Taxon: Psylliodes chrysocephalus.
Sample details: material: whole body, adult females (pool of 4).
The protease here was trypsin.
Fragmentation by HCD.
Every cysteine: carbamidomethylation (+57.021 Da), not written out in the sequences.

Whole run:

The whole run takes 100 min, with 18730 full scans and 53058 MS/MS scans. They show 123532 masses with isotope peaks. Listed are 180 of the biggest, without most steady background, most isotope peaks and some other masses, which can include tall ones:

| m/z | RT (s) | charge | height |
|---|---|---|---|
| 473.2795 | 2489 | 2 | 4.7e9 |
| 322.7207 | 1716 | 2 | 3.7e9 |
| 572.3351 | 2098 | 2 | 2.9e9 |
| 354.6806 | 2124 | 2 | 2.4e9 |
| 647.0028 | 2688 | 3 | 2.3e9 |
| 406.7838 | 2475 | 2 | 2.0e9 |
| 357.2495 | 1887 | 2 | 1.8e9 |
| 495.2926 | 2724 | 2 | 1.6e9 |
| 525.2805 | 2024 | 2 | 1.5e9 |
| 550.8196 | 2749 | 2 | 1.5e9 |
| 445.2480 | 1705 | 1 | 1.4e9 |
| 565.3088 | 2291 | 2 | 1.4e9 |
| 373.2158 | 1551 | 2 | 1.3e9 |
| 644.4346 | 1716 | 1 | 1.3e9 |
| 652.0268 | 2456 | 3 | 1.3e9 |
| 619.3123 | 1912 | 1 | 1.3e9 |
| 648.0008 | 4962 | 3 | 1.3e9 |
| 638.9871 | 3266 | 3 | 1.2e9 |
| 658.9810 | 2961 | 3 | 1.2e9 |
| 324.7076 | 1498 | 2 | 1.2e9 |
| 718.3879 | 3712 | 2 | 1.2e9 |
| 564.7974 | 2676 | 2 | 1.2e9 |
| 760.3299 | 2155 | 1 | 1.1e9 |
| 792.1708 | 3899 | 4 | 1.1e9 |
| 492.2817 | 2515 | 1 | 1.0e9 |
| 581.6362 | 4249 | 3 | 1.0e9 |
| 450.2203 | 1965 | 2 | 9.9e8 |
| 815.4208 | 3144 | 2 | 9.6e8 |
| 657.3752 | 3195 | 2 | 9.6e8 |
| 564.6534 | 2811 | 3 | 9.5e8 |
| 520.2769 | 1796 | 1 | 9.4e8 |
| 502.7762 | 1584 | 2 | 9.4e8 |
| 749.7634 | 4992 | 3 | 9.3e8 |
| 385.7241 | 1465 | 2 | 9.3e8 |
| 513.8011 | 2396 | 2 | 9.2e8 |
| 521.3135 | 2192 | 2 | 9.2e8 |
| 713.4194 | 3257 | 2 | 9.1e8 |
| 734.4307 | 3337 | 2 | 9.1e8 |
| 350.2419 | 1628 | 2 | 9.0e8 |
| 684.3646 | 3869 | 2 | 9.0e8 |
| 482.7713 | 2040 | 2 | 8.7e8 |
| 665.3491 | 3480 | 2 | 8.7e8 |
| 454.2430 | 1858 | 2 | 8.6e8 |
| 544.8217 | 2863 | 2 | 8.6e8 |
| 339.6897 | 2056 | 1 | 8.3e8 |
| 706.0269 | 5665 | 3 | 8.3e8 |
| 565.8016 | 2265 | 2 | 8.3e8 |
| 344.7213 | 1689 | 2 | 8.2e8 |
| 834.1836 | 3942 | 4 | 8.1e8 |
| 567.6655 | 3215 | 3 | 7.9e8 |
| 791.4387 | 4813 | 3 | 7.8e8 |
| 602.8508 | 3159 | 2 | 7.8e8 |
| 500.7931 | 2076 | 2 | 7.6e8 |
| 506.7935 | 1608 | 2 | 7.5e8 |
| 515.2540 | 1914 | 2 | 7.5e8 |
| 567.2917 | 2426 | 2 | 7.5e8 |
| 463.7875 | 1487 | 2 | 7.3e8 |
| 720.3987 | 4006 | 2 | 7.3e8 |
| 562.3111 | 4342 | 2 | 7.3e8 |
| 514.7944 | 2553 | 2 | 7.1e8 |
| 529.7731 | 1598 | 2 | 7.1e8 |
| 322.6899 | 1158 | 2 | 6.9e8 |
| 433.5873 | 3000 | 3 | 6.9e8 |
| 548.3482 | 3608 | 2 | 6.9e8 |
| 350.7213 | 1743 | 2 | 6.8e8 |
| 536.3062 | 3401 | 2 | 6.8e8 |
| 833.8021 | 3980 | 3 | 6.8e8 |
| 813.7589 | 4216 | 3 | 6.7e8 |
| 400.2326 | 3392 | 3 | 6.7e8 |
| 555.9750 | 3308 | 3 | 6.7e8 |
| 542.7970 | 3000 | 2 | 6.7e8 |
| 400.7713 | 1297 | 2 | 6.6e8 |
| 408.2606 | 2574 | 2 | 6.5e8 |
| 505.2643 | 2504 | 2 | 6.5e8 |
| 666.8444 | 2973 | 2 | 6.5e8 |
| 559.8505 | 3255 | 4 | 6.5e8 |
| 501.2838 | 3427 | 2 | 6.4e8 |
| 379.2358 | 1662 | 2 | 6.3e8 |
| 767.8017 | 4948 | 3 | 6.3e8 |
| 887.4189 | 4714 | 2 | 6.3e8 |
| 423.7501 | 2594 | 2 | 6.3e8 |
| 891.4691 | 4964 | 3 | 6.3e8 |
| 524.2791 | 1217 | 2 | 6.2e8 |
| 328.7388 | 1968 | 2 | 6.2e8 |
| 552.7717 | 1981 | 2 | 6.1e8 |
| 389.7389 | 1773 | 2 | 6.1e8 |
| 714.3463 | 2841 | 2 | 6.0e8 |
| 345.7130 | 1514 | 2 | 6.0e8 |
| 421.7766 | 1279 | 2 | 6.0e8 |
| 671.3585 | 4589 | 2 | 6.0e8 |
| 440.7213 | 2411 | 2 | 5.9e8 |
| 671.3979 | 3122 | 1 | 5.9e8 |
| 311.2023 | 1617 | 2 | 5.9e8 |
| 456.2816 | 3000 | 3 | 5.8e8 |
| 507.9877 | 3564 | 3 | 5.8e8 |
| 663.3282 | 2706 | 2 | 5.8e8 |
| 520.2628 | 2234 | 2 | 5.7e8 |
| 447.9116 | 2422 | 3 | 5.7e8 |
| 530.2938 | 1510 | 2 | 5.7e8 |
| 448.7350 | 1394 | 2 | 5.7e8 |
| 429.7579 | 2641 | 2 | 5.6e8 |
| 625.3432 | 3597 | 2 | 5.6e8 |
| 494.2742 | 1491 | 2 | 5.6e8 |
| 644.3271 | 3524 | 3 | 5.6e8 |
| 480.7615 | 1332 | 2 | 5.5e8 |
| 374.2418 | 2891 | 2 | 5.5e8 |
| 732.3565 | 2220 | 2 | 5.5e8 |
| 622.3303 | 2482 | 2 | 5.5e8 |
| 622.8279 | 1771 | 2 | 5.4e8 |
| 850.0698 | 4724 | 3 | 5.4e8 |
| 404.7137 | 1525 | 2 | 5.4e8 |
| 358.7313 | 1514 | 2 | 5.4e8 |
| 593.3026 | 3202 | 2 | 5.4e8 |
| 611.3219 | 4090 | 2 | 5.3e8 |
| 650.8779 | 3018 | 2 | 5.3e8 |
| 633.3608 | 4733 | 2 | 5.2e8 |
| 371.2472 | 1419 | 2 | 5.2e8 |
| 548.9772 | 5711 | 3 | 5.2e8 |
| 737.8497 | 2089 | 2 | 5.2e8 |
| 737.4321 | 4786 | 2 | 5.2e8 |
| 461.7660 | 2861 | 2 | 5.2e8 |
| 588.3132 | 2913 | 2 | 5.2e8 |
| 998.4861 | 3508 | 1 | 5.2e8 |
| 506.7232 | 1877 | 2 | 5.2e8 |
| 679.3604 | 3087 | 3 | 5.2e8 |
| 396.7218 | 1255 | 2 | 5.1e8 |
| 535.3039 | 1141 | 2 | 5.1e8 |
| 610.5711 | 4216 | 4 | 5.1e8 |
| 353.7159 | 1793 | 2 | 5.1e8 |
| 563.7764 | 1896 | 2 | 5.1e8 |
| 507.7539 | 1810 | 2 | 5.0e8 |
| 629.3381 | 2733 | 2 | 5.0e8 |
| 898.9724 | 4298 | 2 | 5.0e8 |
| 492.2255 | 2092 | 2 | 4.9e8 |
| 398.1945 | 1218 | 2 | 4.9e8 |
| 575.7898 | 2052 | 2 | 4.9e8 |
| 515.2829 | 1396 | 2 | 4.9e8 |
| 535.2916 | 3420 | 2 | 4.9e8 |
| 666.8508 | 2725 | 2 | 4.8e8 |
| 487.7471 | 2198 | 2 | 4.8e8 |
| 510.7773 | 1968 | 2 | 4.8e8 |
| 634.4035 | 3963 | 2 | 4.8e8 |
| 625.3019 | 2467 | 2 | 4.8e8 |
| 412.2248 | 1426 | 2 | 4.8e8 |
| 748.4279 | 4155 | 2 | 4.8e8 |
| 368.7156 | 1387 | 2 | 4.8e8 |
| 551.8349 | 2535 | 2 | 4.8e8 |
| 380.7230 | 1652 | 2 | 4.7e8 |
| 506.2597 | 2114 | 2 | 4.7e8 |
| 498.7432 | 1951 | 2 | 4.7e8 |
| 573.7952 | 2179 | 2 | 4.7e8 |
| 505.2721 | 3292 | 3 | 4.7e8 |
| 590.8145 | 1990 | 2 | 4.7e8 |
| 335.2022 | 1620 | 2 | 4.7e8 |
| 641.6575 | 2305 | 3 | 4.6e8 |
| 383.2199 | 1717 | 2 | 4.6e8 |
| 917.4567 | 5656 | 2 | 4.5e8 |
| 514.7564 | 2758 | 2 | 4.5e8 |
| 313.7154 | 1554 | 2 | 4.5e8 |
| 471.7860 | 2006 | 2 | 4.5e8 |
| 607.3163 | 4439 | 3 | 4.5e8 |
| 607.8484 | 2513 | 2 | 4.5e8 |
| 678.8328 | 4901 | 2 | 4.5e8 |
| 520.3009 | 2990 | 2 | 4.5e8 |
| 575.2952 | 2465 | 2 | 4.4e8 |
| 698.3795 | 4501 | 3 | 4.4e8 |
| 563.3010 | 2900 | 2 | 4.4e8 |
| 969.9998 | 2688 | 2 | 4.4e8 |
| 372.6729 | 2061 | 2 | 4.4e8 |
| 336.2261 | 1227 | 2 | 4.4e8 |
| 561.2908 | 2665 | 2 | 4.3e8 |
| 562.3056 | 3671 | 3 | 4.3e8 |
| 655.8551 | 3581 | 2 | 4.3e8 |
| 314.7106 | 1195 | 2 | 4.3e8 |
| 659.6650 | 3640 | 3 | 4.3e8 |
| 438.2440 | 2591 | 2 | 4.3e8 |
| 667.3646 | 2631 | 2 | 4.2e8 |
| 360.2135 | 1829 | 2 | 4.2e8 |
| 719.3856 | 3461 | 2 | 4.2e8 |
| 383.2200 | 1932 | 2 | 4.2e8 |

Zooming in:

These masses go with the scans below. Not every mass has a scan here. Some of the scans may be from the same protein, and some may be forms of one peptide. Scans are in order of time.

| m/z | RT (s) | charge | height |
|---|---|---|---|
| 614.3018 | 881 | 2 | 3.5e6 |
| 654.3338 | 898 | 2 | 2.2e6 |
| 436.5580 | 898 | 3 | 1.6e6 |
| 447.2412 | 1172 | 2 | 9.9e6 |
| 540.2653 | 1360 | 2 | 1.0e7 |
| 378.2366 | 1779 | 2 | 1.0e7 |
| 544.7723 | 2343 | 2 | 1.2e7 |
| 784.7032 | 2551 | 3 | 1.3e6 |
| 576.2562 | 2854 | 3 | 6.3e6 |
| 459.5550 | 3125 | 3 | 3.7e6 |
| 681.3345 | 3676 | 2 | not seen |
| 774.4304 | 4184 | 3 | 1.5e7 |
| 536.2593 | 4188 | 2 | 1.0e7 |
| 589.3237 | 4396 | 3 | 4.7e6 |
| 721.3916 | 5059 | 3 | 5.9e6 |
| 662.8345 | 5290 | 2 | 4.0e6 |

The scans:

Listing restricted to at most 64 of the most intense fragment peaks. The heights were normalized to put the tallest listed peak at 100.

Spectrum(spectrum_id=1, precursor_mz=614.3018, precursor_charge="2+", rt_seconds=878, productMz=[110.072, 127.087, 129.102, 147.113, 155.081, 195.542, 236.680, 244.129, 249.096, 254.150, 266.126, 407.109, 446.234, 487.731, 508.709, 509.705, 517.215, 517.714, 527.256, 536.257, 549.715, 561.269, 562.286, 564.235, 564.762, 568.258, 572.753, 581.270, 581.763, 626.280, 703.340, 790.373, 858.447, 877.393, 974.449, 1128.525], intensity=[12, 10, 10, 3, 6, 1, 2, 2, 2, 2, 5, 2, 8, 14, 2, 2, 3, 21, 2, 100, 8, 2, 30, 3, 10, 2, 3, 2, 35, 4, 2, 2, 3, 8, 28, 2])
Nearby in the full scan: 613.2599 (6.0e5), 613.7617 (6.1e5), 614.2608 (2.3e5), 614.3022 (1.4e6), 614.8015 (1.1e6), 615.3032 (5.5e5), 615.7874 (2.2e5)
Ion assignments:
m/z 147.113: y1 +K
m/z 446.234: y4 +QGN
m/z 561.269: y5 +D
m/z 703.340: y7 +AA
m/z 790.373: y8 +S
m/z 877.393: y9 +S
m/z 974.449: y10 +P
m/z 487.731: y10²⁺
m/z 536.257: y11²⁺ +P
m/z 1128.525: y12 +G
m/z 564.762: y12²⁺
m/z 254.150: b3 +VGP
m/z 244.129: y2-NH3
m/z 527.256: y11-H2O²⁺
m/z 129.102: a2
m/z 127.087: int(GP-CO)
m/z 155.081: int(GP)
Best match: VGPPSSAADQGNK (99%)

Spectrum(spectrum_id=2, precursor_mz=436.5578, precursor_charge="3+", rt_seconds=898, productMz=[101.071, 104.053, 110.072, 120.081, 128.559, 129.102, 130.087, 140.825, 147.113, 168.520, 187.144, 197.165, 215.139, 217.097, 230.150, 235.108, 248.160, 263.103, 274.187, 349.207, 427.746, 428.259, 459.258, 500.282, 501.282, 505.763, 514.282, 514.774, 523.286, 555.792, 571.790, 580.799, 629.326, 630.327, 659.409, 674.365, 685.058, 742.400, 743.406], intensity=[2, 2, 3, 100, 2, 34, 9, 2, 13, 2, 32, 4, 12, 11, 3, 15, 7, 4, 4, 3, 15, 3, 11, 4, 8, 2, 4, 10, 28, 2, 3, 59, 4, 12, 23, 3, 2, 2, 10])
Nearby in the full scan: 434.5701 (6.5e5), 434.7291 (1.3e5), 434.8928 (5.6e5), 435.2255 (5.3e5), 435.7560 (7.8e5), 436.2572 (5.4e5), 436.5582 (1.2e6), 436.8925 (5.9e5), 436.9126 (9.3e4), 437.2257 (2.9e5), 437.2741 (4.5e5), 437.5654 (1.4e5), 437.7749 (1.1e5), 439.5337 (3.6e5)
Ion assignments:
m/z 147.113: y1 +K
m/z 248.160: y2 +T
m/z 349.207: y3 +T
m/z 674.365: y6 +PVE
m/z 459.258: y8²⁺ +SR
m/z 523.286: y9²⁺ +Q
m/z 580.799: y10²⁺ +D
m/z 263.103: b2 +FD
m/z 129.102: y1-H2O
m/z 130.087: y1-NH3
m/z 230.150: y2-H2O
m/z 514.282: y9-H2O²⁺
m/z 514.774: y9-NH3²⁺
m/z 571.790: y10-H2O²⁺
m/z 235.108: a2
m/z 101.071: imm Q
m/z 120.081: imm F
Best match: FDQSRPVETTK (99%)

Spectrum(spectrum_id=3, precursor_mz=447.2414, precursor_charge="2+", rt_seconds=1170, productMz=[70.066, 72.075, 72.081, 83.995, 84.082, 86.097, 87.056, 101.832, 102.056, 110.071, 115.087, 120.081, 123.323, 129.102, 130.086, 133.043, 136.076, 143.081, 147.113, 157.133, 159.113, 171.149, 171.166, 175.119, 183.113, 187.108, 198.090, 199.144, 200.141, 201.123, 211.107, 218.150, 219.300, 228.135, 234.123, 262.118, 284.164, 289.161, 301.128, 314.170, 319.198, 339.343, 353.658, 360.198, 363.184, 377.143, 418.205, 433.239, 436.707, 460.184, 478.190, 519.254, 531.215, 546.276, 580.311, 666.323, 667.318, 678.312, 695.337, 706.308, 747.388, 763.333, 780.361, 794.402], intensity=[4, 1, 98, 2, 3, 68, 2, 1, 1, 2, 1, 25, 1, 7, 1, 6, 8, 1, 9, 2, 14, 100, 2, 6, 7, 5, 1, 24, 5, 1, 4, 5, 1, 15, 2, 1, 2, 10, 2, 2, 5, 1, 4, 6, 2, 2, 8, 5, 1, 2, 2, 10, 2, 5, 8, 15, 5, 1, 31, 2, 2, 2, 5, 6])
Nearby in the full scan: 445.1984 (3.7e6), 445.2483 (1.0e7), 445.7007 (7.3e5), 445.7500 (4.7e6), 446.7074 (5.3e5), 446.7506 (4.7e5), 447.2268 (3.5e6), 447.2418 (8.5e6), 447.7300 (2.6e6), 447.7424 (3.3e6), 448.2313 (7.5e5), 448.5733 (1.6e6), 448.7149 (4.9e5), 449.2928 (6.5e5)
Ion assignments:
m/z 147.113: y1 +K
m/z 218.150: y2 +A
m/z 319.198: y3 +T
m/z 433.239: y4 +N
m/z 580.311: y5 +F
m/z 695.337: y6 +D
m/z 794.402: y7 +V
m/z 199.144: b2 +VV
m/z 314.170: b3 +D
m/z 129.102: y1-H2O
m/z 130.086: y1-NH3
m/z 200.141: y2-H2O
m/z 201.123: y2-NH3
m/z 678.312: y6-NH3
m/z 171.149: a2
m/z 234.123: int(FN-CO)
m/z 262.118: int(FN)
m/z 377.143: int(DFN)
m/z 478.190: int(DFNT)
m/z 72.081: imm V
m/z 84.082: imm K-NH3
m/z 87.056: imm N
m/z 120.081: imm F
Best match: VVDFNTAK (99%)
Looks chimeric with: INFTENR, 2+, precursor 447.23. Ions: y1 175.119, b2 228.135, y2 289.161, y3 418.205, y4 519.254, y5 666.323, y6 780.361

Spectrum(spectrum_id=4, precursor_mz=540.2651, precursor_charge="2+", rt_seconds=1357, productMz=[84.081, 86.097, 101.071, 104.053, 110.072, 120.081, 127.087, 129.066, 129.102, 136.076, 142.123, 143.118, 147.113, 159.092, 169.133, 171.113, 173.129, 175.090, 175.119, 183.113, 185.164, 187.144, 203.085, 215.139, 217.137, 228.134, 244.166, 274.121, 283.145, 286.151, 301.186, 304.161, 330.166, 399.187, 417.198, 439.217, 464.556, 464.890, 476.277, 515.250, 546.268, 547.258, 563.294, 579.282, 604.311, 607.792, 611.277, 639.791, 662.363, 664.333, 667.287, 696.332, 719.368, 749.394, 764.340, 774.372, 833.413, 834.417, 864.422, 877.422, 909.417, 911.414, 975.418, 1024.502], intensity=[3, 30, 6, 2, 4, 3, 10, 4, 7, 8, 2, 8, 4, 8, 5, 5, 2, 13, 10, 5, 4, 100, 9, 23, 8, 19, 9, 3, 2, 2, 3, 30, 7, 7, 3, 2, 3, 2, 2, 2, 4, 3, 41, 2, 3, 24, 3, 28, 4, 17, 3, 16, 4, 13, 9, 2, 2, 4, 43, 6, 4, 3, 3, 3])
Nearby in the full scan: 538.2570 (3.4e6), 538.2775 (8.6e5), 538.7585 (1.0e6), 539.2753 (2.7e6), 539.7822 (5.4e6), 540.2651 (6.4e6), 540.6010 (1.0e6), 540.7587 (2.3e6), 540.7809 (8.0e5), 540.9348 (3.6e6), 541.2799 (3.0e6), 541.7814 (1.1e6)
Ion assignments:
m/z 147.113: y1 +K
m/z 667.287: y5
m/z 909.417: y7 +LE
m/z 171.113: b2 +AV
m/z 129.102: y1-H2O
m/z 143.118: a2
m/z 84.081: imm K-NH3
m/z 86.097: imm L/I
Best match: AVLEVCTCK (85%)
Looks chimeric with: TIDSVPYQR, 2+, precursor 539.78. Ions: y1 175.119, b2 215.139, b3 330.166, b4 417.198, y4 563.294, y5 662.363, y6 749.394, y7 864.422

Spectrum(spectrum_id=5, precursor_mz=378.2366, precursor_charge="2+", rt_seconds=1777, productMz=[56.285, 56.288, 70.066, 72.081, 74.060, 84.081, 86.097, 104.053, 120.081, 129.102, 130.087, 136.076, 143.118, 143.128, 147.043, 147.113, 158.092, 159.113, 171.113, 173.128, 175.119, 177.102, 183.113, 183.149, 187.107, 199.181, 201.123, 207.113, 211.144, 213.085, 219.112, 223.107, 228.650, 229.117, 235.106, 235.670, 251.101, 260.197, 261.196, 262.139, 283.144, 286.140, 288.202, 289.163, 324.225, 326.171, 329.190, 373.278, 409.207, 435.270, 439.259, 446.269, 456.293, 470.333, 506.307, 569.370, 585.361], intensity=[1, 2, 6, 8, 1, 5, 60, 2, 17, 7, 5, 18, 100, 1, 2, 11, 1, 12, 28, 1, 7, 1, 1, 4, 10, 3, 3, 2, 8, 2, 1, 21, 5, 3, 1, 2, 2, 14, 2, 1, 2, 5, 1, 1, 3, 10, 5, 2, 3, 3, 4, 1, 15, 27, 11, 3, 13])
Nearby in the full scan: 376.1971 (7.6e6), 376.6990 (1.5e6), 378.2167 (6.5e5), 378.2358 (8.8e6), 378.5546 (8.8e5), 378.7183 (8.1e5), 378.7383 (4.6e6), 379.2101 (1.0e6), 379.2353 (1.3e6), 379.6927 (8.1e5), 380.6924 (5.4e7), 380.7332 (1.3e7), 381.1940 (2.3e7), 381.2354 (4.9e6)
Ion assignments:
m/z 147.113: y1 +K
m/z 260.197: y2 +I
m/z 373.278: y3 +I
m/z 470.333: y4 +P
m/z 235.670: y4²⁺
m/z 585.361: y5 +D
m/z 171.113: b2 +GL
m/z 286.140: b3 +D
m/z 129.102: y1-H2O
m/z 130.087: y1-NH3
m/z 143.118: a2
m/z 183.149: int(PI-CO)
m/z 201.123: int(LD-CO)
m/z 211.144: int(PI)
m/z 213.085: int(DP)
m/z 229.117: int(LD)
m/z 324.225: int(PII)
m/z 326.171: int(LDP)
m/z 70.066: imm P
m/z 84.081: imm K-NH3
m/z 86.097: imm L/I
Best match: GLDPIIK (98%)

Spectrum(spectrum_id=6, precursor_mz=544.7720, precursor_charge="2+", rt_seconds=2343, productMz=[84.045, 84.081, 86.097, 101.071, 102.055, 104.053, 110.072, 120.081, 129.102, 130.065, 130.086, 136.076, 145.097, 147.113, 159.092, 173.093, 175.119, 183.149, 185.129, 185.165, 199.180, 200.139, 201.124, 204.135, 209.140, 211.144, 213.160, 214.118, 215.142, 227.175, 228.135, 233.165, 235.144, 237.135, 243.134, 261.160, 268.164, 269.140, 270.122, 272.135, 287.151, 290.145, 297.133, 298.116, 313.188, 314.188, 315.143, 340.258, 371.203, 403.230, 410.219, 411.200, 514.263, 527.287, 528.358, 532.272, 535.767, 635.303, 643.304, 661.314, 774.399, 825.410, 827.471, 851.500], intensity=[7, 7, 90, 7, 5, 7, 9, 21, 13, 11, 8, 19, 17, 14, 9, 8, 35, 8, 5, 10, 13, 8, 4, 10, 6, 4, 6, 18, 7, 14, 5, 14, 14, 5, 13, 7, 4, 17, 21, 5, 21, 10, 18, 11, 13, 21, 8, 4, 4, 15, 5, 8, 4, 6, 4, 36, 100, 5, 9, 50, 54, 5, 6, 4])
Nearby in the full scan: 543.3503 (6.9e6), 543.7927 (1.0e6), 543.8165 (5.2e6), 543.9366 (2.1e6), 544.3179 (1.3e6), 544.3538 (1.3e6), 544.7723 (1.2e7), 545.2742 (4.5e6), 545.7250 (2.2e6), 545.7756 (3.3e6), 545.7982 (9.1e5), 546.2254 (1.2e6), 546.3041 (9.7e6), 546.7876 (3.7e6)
Ion assignments:
m/z 175.119: y1 +R
m/z 290.145: y2 +D
m/z 403.230: y3 +I
m/z 532.272: y4 +E
m/z 661.314: y5 +E
m/z 774.399: y6 +L
m/z 315.143: b2 +QW
m/z 272.135: y2-H2O
m/z 514.263: y4-H2O
m/z 643.304: y5-H2O
m/z 297.133: b2-H2O
m/z 298.116: b2-NH3
m/z 410.219: b3-H2O
m/z 411.200: b3-NH3
m/z 101.071: a1
m/z 287.151: a2
m/z 535.767: parent-H2O²⁺
m/z 243.134: int(LE)
m/z 84.045: imm E-H2O
m/z 86.097: imm L/I
m/z 102.055: imm E
m/z 159.092: imm W
Best match: QWLEEIDR (99%)

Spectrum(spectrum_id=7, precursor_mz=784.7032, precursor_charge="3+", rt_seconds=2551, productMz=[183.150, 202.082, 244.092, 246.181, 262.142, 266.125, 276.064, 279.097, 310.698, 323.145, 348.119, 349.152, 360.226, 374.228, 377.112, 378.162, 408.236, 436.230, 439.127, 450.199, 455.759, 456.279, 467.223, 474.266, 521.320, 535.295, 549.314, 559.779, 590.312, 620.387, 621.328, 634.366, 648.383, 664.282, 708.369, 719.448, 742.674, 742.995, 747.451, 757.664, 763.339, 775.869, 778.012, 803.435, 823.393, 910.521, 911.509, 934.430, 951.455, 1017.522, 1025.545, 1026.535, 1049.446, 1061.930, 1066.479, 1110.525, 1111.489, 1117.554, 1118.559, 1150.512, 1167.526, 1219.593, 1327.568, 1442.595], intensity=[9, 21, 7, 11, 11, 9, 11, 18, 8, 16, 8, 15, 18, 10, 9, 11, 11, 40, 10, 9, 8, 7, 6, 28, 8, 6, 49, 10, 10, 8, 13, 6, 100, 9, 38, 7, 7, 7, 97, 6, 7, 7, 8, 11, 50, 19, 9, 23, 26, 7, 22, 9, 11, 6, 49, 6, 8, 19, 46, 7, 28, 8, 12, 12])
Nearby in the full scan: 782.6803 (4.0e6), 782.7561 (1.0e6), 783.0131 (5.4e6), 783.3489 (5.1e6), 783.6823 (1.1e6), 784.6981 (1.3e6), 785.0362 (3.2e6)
Ion assignments:
m/z 246.181: y2 +VK
m/z 360.226: y3 +N
m/z 474.266: y4 +N
m/z 621.328: y5 +F
m/z 708.369: y6 +S
m/z 823.393: y7 +D
m/z 951.455: y8 +Q
m/z 1066.479: y9 +D
m/z 1167.526: y10 +T
m/z 1327.568: y11 +C
m/z 664.282: y11²⁺
m/z 1442.595: y12 +D
m/z 266.125: b3 +GAH
m/z 323.145: b4 +G
m/z 436.230: b5 +I
m/z 549.314: b6 +I
m/z 648.383: b7 +V
m/z 747.451: b8 +V
m/z 374.228: b8²⁺
m/z 910.521: b9 +Y
m/z 455.759: b9²⁺
m/z 1025.545: b10 +D
m/z 934.430: y8-NH3
m/z 467.223: y8-H2O²⁺
m/z 1049.446: y9-NH3
m/z 1150.512: y10-NH3
m/z 408.236: a5
m/z 521.320: a6
m/z 620.387: a7
m/z 244.092: int(DQ)
m/z 276.064: int(DC)
m/z 279.097: int(YD)
m/z 349.152: int(SFN)
m/z 377.112: int(DCT)
m/z 439.127: int(YDC)
Best match: GAHGIIVVYDCTDQDSFNNVK (99%)

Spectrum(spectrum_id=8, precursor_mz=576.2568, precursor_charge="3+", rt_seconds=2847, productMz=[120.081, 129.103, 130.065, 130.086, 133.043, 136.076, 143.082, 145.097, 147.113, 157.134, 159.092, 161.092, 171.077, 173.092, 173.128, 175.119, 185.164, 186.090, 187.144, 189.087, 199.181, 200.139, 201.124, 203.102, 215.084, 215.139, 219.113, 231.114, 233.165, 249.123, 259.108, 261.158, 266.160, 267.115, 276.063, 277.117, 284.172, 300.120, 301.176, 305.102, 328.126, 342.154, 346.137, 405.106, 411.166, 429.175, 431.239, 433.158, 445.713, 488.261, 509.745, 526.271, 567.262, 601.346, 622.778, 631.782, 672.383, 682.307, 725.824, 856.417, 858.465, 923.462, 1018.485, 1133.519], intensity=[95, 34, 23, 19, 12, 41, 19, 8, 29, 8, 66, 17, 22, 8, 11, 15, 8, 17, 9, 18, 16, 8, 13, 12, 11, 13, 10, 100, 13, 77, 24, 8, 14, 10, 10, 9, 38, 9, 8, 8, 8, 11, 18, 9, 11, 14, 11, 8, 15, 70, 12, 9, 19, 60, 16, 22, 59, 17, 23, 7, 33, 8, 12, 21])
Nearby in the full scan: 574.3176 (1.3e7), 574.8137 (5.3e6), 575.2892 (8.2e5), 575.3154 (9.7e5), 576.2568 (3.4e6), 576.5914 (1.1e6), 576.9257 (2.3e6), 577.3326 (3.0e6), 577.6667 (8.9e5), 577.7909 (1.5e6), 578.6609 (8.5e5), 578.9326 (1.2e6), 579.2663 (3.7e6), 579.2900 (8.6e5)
Ion assignments:
m/z 147.113: y1 +K
m/z 284.172: y2 +H
m/z 431.239: y3 +F
m/z 488.261: y4 +G
m/z 601.346: y5 +L
m/z 301.176: y5²⁺
m/z 672.383: y6 +A
m/z 858.465: y7 +W
m/z 1018.485: y8 +C
m/z 509.745: y8²⁺
m/z 1133.519: y9 +D
m/z 567.262: y9²⁺
m/z 631.782: y10²⁺ +E
m/z 682.307: y11²⁺ +T
m/z 725.824: y12²⁺ +S
m/z 277.117: b2 +EF
m/z 129.103: y1-H2O
m/z 130.086: y1-NH3
m/z 266.160: y2-H2O
m/z 622.778: y10-H2O²⁺
m/z 259.108: b2-H2O
m/z 346.137: b3-H2O
m/z 249.123: a2
m/z 161.092: int(ST-CO)
m/z 171.077: int(ST-H2O)
m/z 189.087: int(ST)
m/z 276.063: int(DC)
m/z 342.154: int(GFH)
m/z 405.106: int(EDC)
m/z 433.158: int(STED)
m/z 120.081: imm F
m/z 133.043: imm C(cam)
m/z 159.092: imm W
Best match: EFSTEDCWALGFHK (99%)

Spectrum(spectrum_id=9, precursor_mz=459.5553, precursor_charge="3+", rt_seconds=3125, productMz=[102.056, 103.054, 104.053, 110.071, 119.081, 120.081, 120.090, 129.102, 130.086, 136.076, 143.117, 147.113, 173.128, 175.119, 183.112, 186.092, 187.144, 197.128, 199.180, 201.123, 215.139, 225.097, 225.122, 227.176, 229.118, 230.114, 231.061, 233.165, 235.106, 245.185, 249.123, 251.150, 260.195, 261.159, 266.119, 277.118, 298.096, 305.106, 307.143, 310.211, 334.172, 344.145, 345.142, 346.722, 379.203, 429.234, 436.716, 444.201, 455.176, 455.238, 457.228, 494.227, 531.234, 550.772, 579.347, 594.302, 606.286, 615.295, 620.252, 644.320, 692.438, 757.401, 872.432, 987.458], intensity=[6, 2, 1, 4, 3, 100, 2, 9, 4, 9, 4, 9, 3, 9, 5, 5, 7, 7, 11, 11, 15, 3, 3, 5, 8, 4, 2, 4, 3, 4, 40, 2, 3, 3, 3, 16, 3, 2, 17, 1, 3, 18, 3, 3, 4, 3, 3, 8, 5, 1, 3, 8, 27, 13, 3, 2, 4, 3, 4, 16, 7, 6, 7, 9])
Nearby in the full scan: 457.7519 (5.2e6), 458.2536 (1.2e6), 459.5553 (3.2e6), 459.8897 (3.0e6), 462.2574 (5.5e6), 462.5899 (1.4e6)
Ion assignments:
m/z 147.113: y1 +K
m/z 307.143: y2 +C
m/z 444.201: y3 +H
m/z 531.234: y4 +S
m/z 266.119: y4²⁺
m/z 644.320: y5 +L
m/z 757.401: y6 +L
m/z 379.203: y6²⁺
m/z 872.432: y7 +D
m/z 436.716: y7²⁺
m/z 987.458: y8 +D
m/z 494.227: y8²⁺
m/z 550.772: y9²⁺ +L
m/z 615.295: y10²⁺ +E
m/z 277.118: b2 +FE
m/z 620.252: b5 +LDD
m/z 129.102: y1-H2O
m/z 130.086: y1-NH3
m/z 606.286: y10-H2O²⁺
m/z 249.123: a2
m/z 173.128: int(LS-CO)
m/z 183.112: int(LS-H2O)
m/z 199.180: int(LL-CO)
m/z 201.123: int(LS)
m/z 225.097: int(SH)
m/z 227.176: int(LL)
m/z 229.118: int(LD)
m/z 231.061: int(DD)
m/z 298.096: int(HC)
m/z 344.145: int(LDD)
m/z 429.234: int(DLLS)
m/z 457.228: int(LDDL)
m/z 102.056: imm E
m/z 110.071: imm H
m/z 120.081: imm F
Best match: FELDDLLSHCK (99%)

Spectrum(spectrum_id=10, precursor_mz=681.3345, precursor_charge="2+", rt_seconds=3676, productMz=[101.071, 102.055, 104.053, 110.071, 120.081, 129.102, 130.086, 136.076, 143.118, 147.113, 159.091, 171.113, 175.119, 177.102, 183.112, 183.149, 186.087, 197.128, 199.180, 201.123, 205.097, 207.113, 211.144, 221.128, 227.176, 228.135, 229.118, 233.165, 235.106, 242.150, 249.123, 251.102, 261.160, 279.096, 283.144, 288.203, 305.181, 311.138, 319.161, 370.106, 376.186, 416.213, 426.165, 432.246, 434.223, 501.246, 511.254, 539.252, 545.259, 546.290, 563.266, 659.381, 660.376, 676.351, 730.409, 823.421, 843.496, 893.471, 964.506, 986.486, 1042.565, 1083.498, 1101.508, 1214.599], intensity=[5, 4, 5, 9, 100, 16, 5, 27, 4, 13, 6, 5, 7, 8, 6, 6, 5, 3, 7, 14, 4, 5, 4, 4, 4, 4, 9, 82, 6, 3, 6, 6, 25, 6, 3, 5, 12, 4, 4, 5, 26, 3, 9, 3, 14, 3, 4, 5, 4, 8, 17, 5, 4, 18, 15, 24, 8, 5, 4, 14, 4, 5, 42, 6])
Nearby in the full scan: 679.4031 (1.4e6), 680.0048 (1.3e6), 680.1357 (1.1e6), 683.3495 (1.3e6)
Ion assignments:
m/z 147.113: y1 +K
m/z 305.181: y3 +GT
m/z 434.223: y4 +E
m/z 563.266: y5 +E
m/z 676.351: y6 +I
m/z 823.421: y7 +F
m/z 986.486: y8 +Y
m/z 1101.508: y9 +D
m/z 1214.599: y10 +L
m/z 261.160: b2 +FL
m/z 376.186: b3 +D
m/z 539.252: b4 +Y
m/z 129.102: y1-H2O
m/z 130.086: y1-NH3
m/z 416.213: y4-H2O
m/z 545.259: y5-H2O
m/z 1083.498: y9-H2O
m/z 233.165: a2
m/z 511.254: a4
m/z 201.123: int(LD-CO)
m/z 229.118: int(LD)
m/z 251.102: int(DY-CO)
m/z 279.096: int(DY)
m/z 283.144: int(YF-CO)
m/z 311.138: int(YF)
m/z 426.165: int(DYF)
m/z 102.055: imm E
m/z 120.081: imm F
m/z 136.076: imm Y
Best match: FLDYFIEEGTK (99%)

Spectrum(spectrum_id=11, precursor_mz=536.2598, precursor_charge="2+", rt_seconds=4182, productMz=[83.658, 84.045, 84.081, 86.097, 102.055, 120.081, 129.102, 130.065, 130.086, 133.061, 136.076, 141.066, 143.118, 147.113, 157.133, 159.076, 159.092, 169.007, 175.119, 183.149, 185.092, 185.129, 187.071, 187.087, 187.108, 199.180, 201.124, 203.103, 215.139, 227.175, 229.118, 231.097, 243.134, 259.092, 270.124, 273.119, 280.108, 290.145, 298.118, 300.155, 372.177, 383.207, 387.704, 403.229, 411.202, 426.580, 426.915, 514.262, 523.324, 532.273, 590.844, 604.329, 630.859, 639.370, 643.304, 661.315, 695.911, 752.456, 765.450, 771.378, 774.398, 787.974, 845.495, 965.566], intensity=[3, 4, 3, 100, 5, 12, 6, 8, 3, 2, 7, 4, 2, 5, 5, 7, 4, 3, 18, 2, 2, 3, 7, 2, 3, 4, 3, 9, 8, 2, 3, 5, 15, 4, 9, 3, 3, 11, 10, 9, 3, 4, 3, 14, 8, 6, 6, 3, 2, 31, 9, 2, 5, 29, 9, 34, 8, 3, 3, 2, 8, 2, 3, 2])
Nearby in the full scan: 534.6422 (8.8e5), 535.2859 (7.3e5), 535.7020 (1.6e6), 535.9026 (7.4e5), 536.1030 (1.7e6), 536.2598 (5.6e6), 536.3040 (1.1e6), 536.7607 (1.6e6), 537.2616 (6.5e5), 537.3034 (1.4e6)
Compared with scan 6, this peptide measures about 17.02 Da lighter. Recurring here: scan 6's y1, y2, y3, y4, y5 and y6. Shifted by that mass: that scan's b2 to 298.118.
Ion assignments:
m/z 175.119: y1 +R
m/z 290.145: y2 +D
m/z 403.229: y3 +I
m/z 532.273: y4 +E
m/z 661.315: y5 +E
m/z 774.398: y6 +L
m/z 387.704: y6²⁺
m/z 298.118: b2 +(pyro)-QW
m/z 411.202: b3 +L
m/z 273.119: y2-NH3
m/z 514.262: y4-H2O
m/z 643.304: y5-H2O
m/z 280.108: b2-H2O
m/z 84.045: a1
m/z 270.124: a2
m/z 383.207: a3
m/z 201.124: int(ID-CO)
m/z 215.139: int(LE-CO)
m/z 229.118: int(ID)
m/z 231.097: int(EE-CO)
m/z 243.134: int(LE)
m/z 259.092: int(EE)
m/z 372.177: int(LEE)
m/z 86.097: imm L/I
m/z 102.055: imm E
m/z 159.092: imm W
Best match: (pyro)-QWLEEIDR (99%)

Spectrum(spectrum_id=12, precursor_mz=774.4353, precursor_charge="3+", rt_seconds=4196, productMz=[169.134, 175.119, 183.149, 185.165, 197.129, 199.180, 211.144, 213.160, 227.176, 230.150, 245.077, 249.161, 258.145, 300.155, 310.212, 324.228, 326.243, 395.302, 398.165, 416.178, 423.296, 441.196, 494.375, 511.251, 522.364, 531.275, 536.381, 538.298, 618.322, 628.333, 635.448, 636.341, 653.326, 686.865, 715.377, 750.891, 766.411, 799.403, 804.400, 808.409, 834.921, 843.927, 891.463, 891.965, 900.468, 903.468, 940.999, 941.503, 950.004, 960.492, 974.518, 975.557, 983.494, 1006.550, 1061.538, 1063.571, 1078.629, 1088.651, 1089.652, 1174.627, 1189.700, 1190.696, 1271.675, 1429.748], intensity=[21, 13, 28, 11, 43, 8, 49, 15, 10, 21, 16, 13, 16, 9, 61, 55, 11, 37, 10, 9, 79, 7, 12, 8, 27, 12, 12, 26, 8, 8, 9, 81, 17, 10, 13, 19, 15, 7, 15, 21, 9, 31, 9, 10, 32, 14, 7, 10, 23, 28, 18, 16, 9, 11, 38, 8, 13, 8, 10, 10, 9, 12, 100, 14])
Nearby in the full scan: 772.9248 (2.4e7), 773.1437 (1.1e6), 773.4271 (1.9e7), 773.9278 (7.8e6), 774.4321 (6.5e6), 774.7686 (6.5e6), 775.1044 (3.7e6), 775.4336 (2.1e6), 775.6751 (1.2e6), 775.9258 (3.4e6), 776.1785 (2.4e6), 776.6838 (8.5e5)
Ion assignments:
m/z 175.119: y1 +R
m/z 538.298: y4 +SIY
m/z 653.326: y5 +D
m/z 766.411: y6 +I
m/z 903.468: y7 +H
m/z 960.492: y8 +G
m/z 1061.538: y9 +T
m/z 531.275: y9²⁺
m/z 1174.627: y10 +I
m/z 1271.675: y11 +P
m/z 636.341: y11²⁺
m/z 686.865: y12²⁺ +T
m/z 1429.748: y13 +G
m/z 715.377: y13²⁺
m/z 750.891: y14²⁺ +A
m/z 808.409: y15²⁺ +D
m/z 843.927: y16²⁺ +A
m/z 900.468: y17²⁺ +I
m/z 950.004: y18²⁺ +V
m/z 1006.550: y19²⁺ +I
m/z 197.129: b2 +VP
m/z 310.212: b3 +L
m/z 423.296: b4 +I
m/z 522.364: b5 +V
m/z 635.448: b6 +I
m/z 799.403: y15-H2O²⁺
m/z 834.921: y16-H2O²⁺
m/z 891.463: y17-H2O²⁺
m/z 940.999: y18-H2O²⁺
m/z 169.134: a2
m/z 395.302: a4
m/z 183.149: int(PL-CO)
m/z 185.165: int(IV-CO)
m/z 199.180: int(LI-CO)
m/z 211.144: int(PL)
m/z 213.160: int(IV)
m/z 227.176: int(LI)
m/z 300.155: int(IAD)
m/z 324.228: int(PLI)
m/z 326.243: int(LIV)
m/z 536.381: int(PLIVI)
m/z 891.965: y17-H2O²⁺ M+1
m/z 941.503: y18-H2O²⁺ M+1
Best match: VPLIVIADAGTPITGHIDSIYR (99%)

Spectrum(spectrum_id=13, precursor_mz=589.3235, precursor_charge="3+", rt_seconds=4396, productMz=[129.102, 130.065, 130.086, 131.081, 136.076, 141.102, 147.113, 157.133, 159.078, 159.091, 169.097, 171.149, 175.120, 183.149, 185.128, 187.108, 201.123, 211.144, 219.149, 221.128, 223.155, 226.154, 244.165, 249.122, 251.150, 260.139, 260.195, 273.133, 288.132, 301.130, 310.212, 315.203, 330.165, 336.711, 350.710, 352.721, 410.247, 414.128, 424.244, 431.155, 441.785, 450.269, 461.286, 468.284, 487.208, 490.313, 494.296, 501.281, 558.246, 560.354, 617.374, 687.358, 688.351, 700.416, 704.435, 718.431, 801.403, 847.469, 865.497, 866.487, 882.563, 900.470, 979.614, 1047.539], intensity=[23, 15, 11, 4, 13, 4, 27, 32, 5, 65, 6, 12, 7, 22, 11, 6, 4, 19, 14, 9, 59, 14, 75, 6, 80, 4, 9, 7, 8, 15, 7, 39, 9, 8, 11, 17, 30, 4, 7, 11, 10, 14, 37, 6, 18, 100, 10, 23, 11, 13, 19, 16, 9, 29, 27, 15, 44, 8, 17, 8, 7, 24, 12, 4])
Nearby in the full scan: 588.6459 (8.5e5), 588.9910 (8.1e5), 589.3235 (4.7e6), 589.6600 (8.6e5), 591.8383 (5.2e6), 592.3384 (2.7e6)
Ion assignments:
m/z 147.113: y1 +K
m/z 244.165: y2 +P
m/z 315.203: y3 +A
m/z 501.281: y4 +W
m/z 687.358: y5 +W
m/z 801.403: y6 +N
m/z 900.470: y7 +V
m/z 1047.539: y8 +F
m/z 251.150: b2 +HI
m/z 461.286: b4 +PI
m/z 560.354: b5 +V
m/z 617.374: b6 +G
m/z 865.497: b8 +TF
m/z 129.102: y1-H2O
m/z 130.086: y1-NH3
m/z 226.154: y2-H2O
m/z 700.416: b7-H2O
m/z 350.710: b7-H2O²⁺
m/z 424.244: b8-H2O²⁺
m/z 223.155: a2
m/z 131.081: int(GT-CO)
m/z 141.102: int(AP-CO)
m/z 159.078: int(GT)
m/z 169.097: int(AP)
m/z 183.149: int(IP-CO)
m/z 211.144: int(IP)
m/z 221.128: int(TF-CO)
m/z 249.122: int(TF)
m/z 273.133: int(NW-CO)
m/z 301.130: int(NW)
m/z 310.212: int(PIV)
m/z 468.284: int(PIVGT)
m/z 487.208: int(NWW)
m/z 558.246: int(NWWA)
m/z 159.091: imm W
Best match: HIPIVGTFVNWWAPK isolated at M+1 (99%)

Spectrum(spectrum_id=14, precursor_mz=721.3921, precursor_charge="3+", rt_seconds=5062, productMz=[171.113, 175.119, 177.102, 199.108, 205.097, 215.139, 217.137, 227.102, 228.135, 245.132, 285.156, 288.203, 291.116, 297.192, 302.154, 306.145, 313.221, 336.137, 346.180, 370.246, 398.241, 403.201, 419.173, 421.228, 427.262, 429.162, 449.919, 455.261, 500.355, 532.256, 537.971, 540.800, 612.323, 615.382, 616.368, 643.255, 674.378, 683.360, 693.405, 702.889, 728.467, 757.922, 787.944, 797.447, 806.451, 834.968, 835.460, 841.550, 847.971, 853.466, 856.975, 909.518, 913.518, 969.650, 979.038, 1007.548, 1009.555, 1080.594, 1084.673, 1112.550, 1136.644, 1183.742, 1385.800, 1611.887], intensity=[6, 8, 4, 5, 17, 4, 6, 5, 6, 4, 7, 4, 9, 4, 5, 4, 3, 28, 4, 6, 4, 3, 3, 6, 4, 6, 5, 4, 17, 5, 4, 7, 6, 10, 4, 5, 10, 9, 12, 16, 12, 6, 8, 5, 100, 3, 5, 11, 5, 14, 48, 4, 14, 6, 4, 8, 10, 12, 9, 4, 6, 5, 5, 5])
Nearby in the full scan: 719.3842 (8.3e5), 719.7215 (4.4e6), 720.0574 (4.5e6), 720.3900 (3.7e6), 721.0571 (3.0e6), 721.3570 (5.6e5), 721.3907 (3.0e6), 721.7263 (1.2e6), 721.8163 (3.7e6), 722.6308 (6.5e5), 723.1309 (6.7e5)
Ion assignments:
m/z 175.119: y1 +R
m/z 288.203: y2 +I
m/z 500.355: y4 +LV
m/z 615.382: y5 +D
m/z 728.467: y6 +L
m/z 841.550: y7 +L
m/z 969.650: y8 +K
m/z 1084.673: y9 +D
m/z 1183.742: y10 +V
m/z 1385.800: y12 +SD
m/z 693.405: y12²⁺
m/z 757.922: y13²⁺ +E
m/z 1611.887: y14 +P
m/z 806.451: y14²⁺
m/z 856.975: y15²⁺ +T
m/z 913.518: y16²⁺ +L
m/z 979.038: y17²⁺ +M
m/z 1007.548: y18²⁺ +G
m/z 205.097: b2 +FG
m/z 336.137: b3 +M
m/z 370.246: y3-NH3
m/z 797.447: y14-H2O²⁺
m/z 847.971: y15-H2O²⁺
m/z 532.256: b5-H2O
m/z 177.102: a2
m/z 171.113: int(TP-CO)
m/z 199.108: int(TP)
m/z 215.139: int(LT)
m/z 217.137: int(ML-CO)
m/z 227.102: int(PE)
m/z 245.132: int(ML)
m/z 302.154: int(GML)
m/z 346.180: int(MLT)
m/z 403.201: int(GMLT)
m/z 429.162: int(PESD)
m/z 643.255: int(PESDVD)
Best match: FGMLTPESDVDKLLDLVIR isolated at M+1 (99%)

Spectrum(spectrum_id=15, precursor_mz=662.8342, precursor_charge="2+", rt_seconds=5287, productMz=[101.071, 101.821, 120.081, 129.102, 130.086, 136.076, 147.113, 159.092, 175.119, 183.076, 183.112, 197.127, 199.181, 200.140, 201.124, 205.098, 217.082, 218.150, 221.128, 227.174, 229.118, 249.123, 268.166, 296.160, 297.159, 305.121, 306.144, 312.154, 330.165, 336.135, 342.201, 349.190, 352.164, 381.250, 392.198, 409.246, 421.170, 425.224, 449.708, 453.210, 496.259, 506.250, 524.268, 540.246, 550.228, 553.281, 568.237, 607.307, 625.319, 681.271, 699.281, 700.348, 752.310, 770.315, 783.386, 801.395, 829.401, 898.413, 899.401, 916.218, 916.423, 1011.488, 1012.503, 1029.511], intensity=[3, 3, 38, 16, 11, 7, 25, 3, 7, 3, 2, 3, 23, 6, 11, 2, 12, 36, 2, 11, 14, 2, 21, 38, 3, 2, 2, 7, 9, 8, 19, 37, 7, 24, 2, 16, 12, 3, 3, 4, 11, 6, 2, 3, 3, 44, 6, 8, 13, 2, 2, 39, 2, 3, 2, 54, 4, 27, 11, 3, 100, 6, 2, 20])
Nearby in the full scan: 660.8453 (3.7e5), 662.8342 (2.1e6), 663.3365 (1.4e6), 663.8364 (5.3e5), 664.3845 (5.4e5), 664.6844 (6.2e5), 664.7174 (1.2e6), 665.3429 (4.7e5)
Ion assignments:
m/z 147.113: y1 +K
m/z 218.150: y2 +A
m/z 349.190: y3 +M
m/z 496.259: y4 +F
m/z 553.281: y5 +G
m/z 700.348: y6 +F
m/z 801.395: y7 +T
m/z 916.423: y8 +D
m/z 1029.511: y9 +L
m/z 183.076: b2 +(pyro)-QA
m/z 296.160: b3 +L
m/z 409.246: b4 +L
m/z 524.268: b5 +D
m/z 625.319: b6 +T
m/z 829.401: b8 +FG
m/z 129.102: y1-H2O
m/z 130.086: y1-NH3
m/z 200.140: y2-H2O
m/z 201.124: y2-NH3
m/z 783.386: y7-H2O
m/z 392.198: y7-H2O²⁺
m/z 898.413: y8-H2O
m/z 899.401: y8-NH3
m/z 449.708: y8-H2O²⁺
m/z 1011.488: y9-H2O
m/z 506.250: y9-H2O²⁺
m/z 268.166: a3
m/z 381.250: a4
m/z 199.181: int(LL-CO)
m/z 205.098: int(FG)
m/z 217.082: int(DT)
m/z 221.128: int(TF-CO)
m/z 227.174: int(LL)
m/z 229.118: int(LD)
m/z 249.123: int(TF)
m/z 306.144: int(TFG)
m/z 312.154: int(LDT-H2O)
m/z 330.165: int(LDT)
m/z 336.135: int(GFM)
m/z 342.201: int(LLD)
m/z 352.164: int(FGF)
m/z 421.170: int(DTFG)
m/z 453.210: int(TFGF)
m/z 101.071: imm Q
m/z 120.081: imm F
Best match: (pyro)-QALLDTFGFMAK (99%)

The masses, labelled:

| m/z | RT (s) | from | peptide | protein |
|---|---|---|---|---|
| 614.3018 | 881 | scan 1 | VGPPSSAADQGNK | Ras-related protein Rab-1A (A0A9P0GD10) |
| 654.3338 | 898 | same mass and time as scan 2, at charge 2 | FDQSRPVETTK | Ras-related protein Rab-1A (A0A9P0GD10) |
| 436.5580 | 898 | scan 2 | FDQSRPVETTK | Ras-related protein Rab-1A (A0A9P0GD10) |
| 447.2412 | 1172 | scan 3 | VVDFNTAK | Ras-related protein Rab-1A (A0A9P0GD10) |
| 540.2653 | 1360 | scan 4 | AVLEVCTCK | Selenoprotein F (A0A9P0G8W9) |
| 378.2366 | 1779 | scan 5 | GLDPIIK | Selenoprotein F (A0A9P0G8W9) |
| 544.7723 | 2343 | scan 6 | QWLEEIDR | Ras-related protein Rab-1A (A0A9P0GD10) |
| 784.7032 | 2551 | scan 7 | GAHGIIVVYDCTDQDSFNNVK | Ras-related protein Rab-1A (A0A9P0GD10) |
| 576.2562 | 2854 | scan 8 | EFSTEDCWALGFHK | Selenoprotein F (A0A9P0G8W9) |
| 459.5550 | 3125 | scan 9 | FELDDLLSHCK | Selenoprotein F (A0A9P0G8W9) |
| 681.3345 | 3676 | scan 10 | FLDYFIEEGTK | Globin domain-containing protein (A0A9P0CSF6) |
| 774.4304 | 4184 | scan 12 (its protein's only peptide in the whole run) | VPLIVIADAGTPITGHIDSIYR | Pyridoxal-dependent decarboxylase domain-containing protein 1 (A0A9P0D9H1) (rests on one peptide) |
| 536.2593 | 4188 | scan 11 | (pyro)-QWLEEIDR | Ras-related protein Rab-1A (A0A9P0GD10) |
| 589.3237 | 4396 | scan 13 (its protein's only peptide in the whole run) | HIPIVGTFVNWWAPK isolated at M+1 | Pyridoxal-dependent decarboxylase domain-containing protein 1 (A0A9P0D9H1) (rests on one peptide) |
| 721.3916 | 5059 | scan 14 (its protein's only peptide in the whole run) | FGMLTPESDVDKLLDLVIR isolated at M+1 | Pyridoxal-dependent decarboxylase domain-containing protein 1 (A0A9P0D9H1) (rests on one peptide) |
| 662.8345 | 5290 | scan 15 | (pyro)-QALLDTFGFMAK | Globin domain-containing protein (A0A9P0CSF6) |

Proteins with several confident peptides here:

- Scans 1, 2, 3, 6, 7 and 11: 5 peptides of Ras-related protein Rab-1A (PSYICH_LOCUS10972, A0A9P0GD10). These scans cover residues 80-108, 130-137, 173-185 and 188-198 of its 202 residues.
- Scans 4, 5, 8 and 9: 4 peptides of Selenoprotein F (PSYICH_LOCUS7703, A0A9P0G8W9). These scans cover residues 19-32, 46-56, 74-82 and 111-117 of its 161 residues.
- Scans 10 and 15: 2 peptides of Globin domain-containing protein (PSYICH_LOCUS9337, A0A9P0CSF6). These scans cover residues 131-142 and 151-161 of its 169 residues.
- Scans 12, 13 and 14: 3 peptides of Pyridoxal-dependent decarboxylase domain-containing protein 1 (PSYICH_LOCUS11865, A0A9P0D9H1). These scans cover residues 225-246, 592-610 and 656-670 of its 774 residues.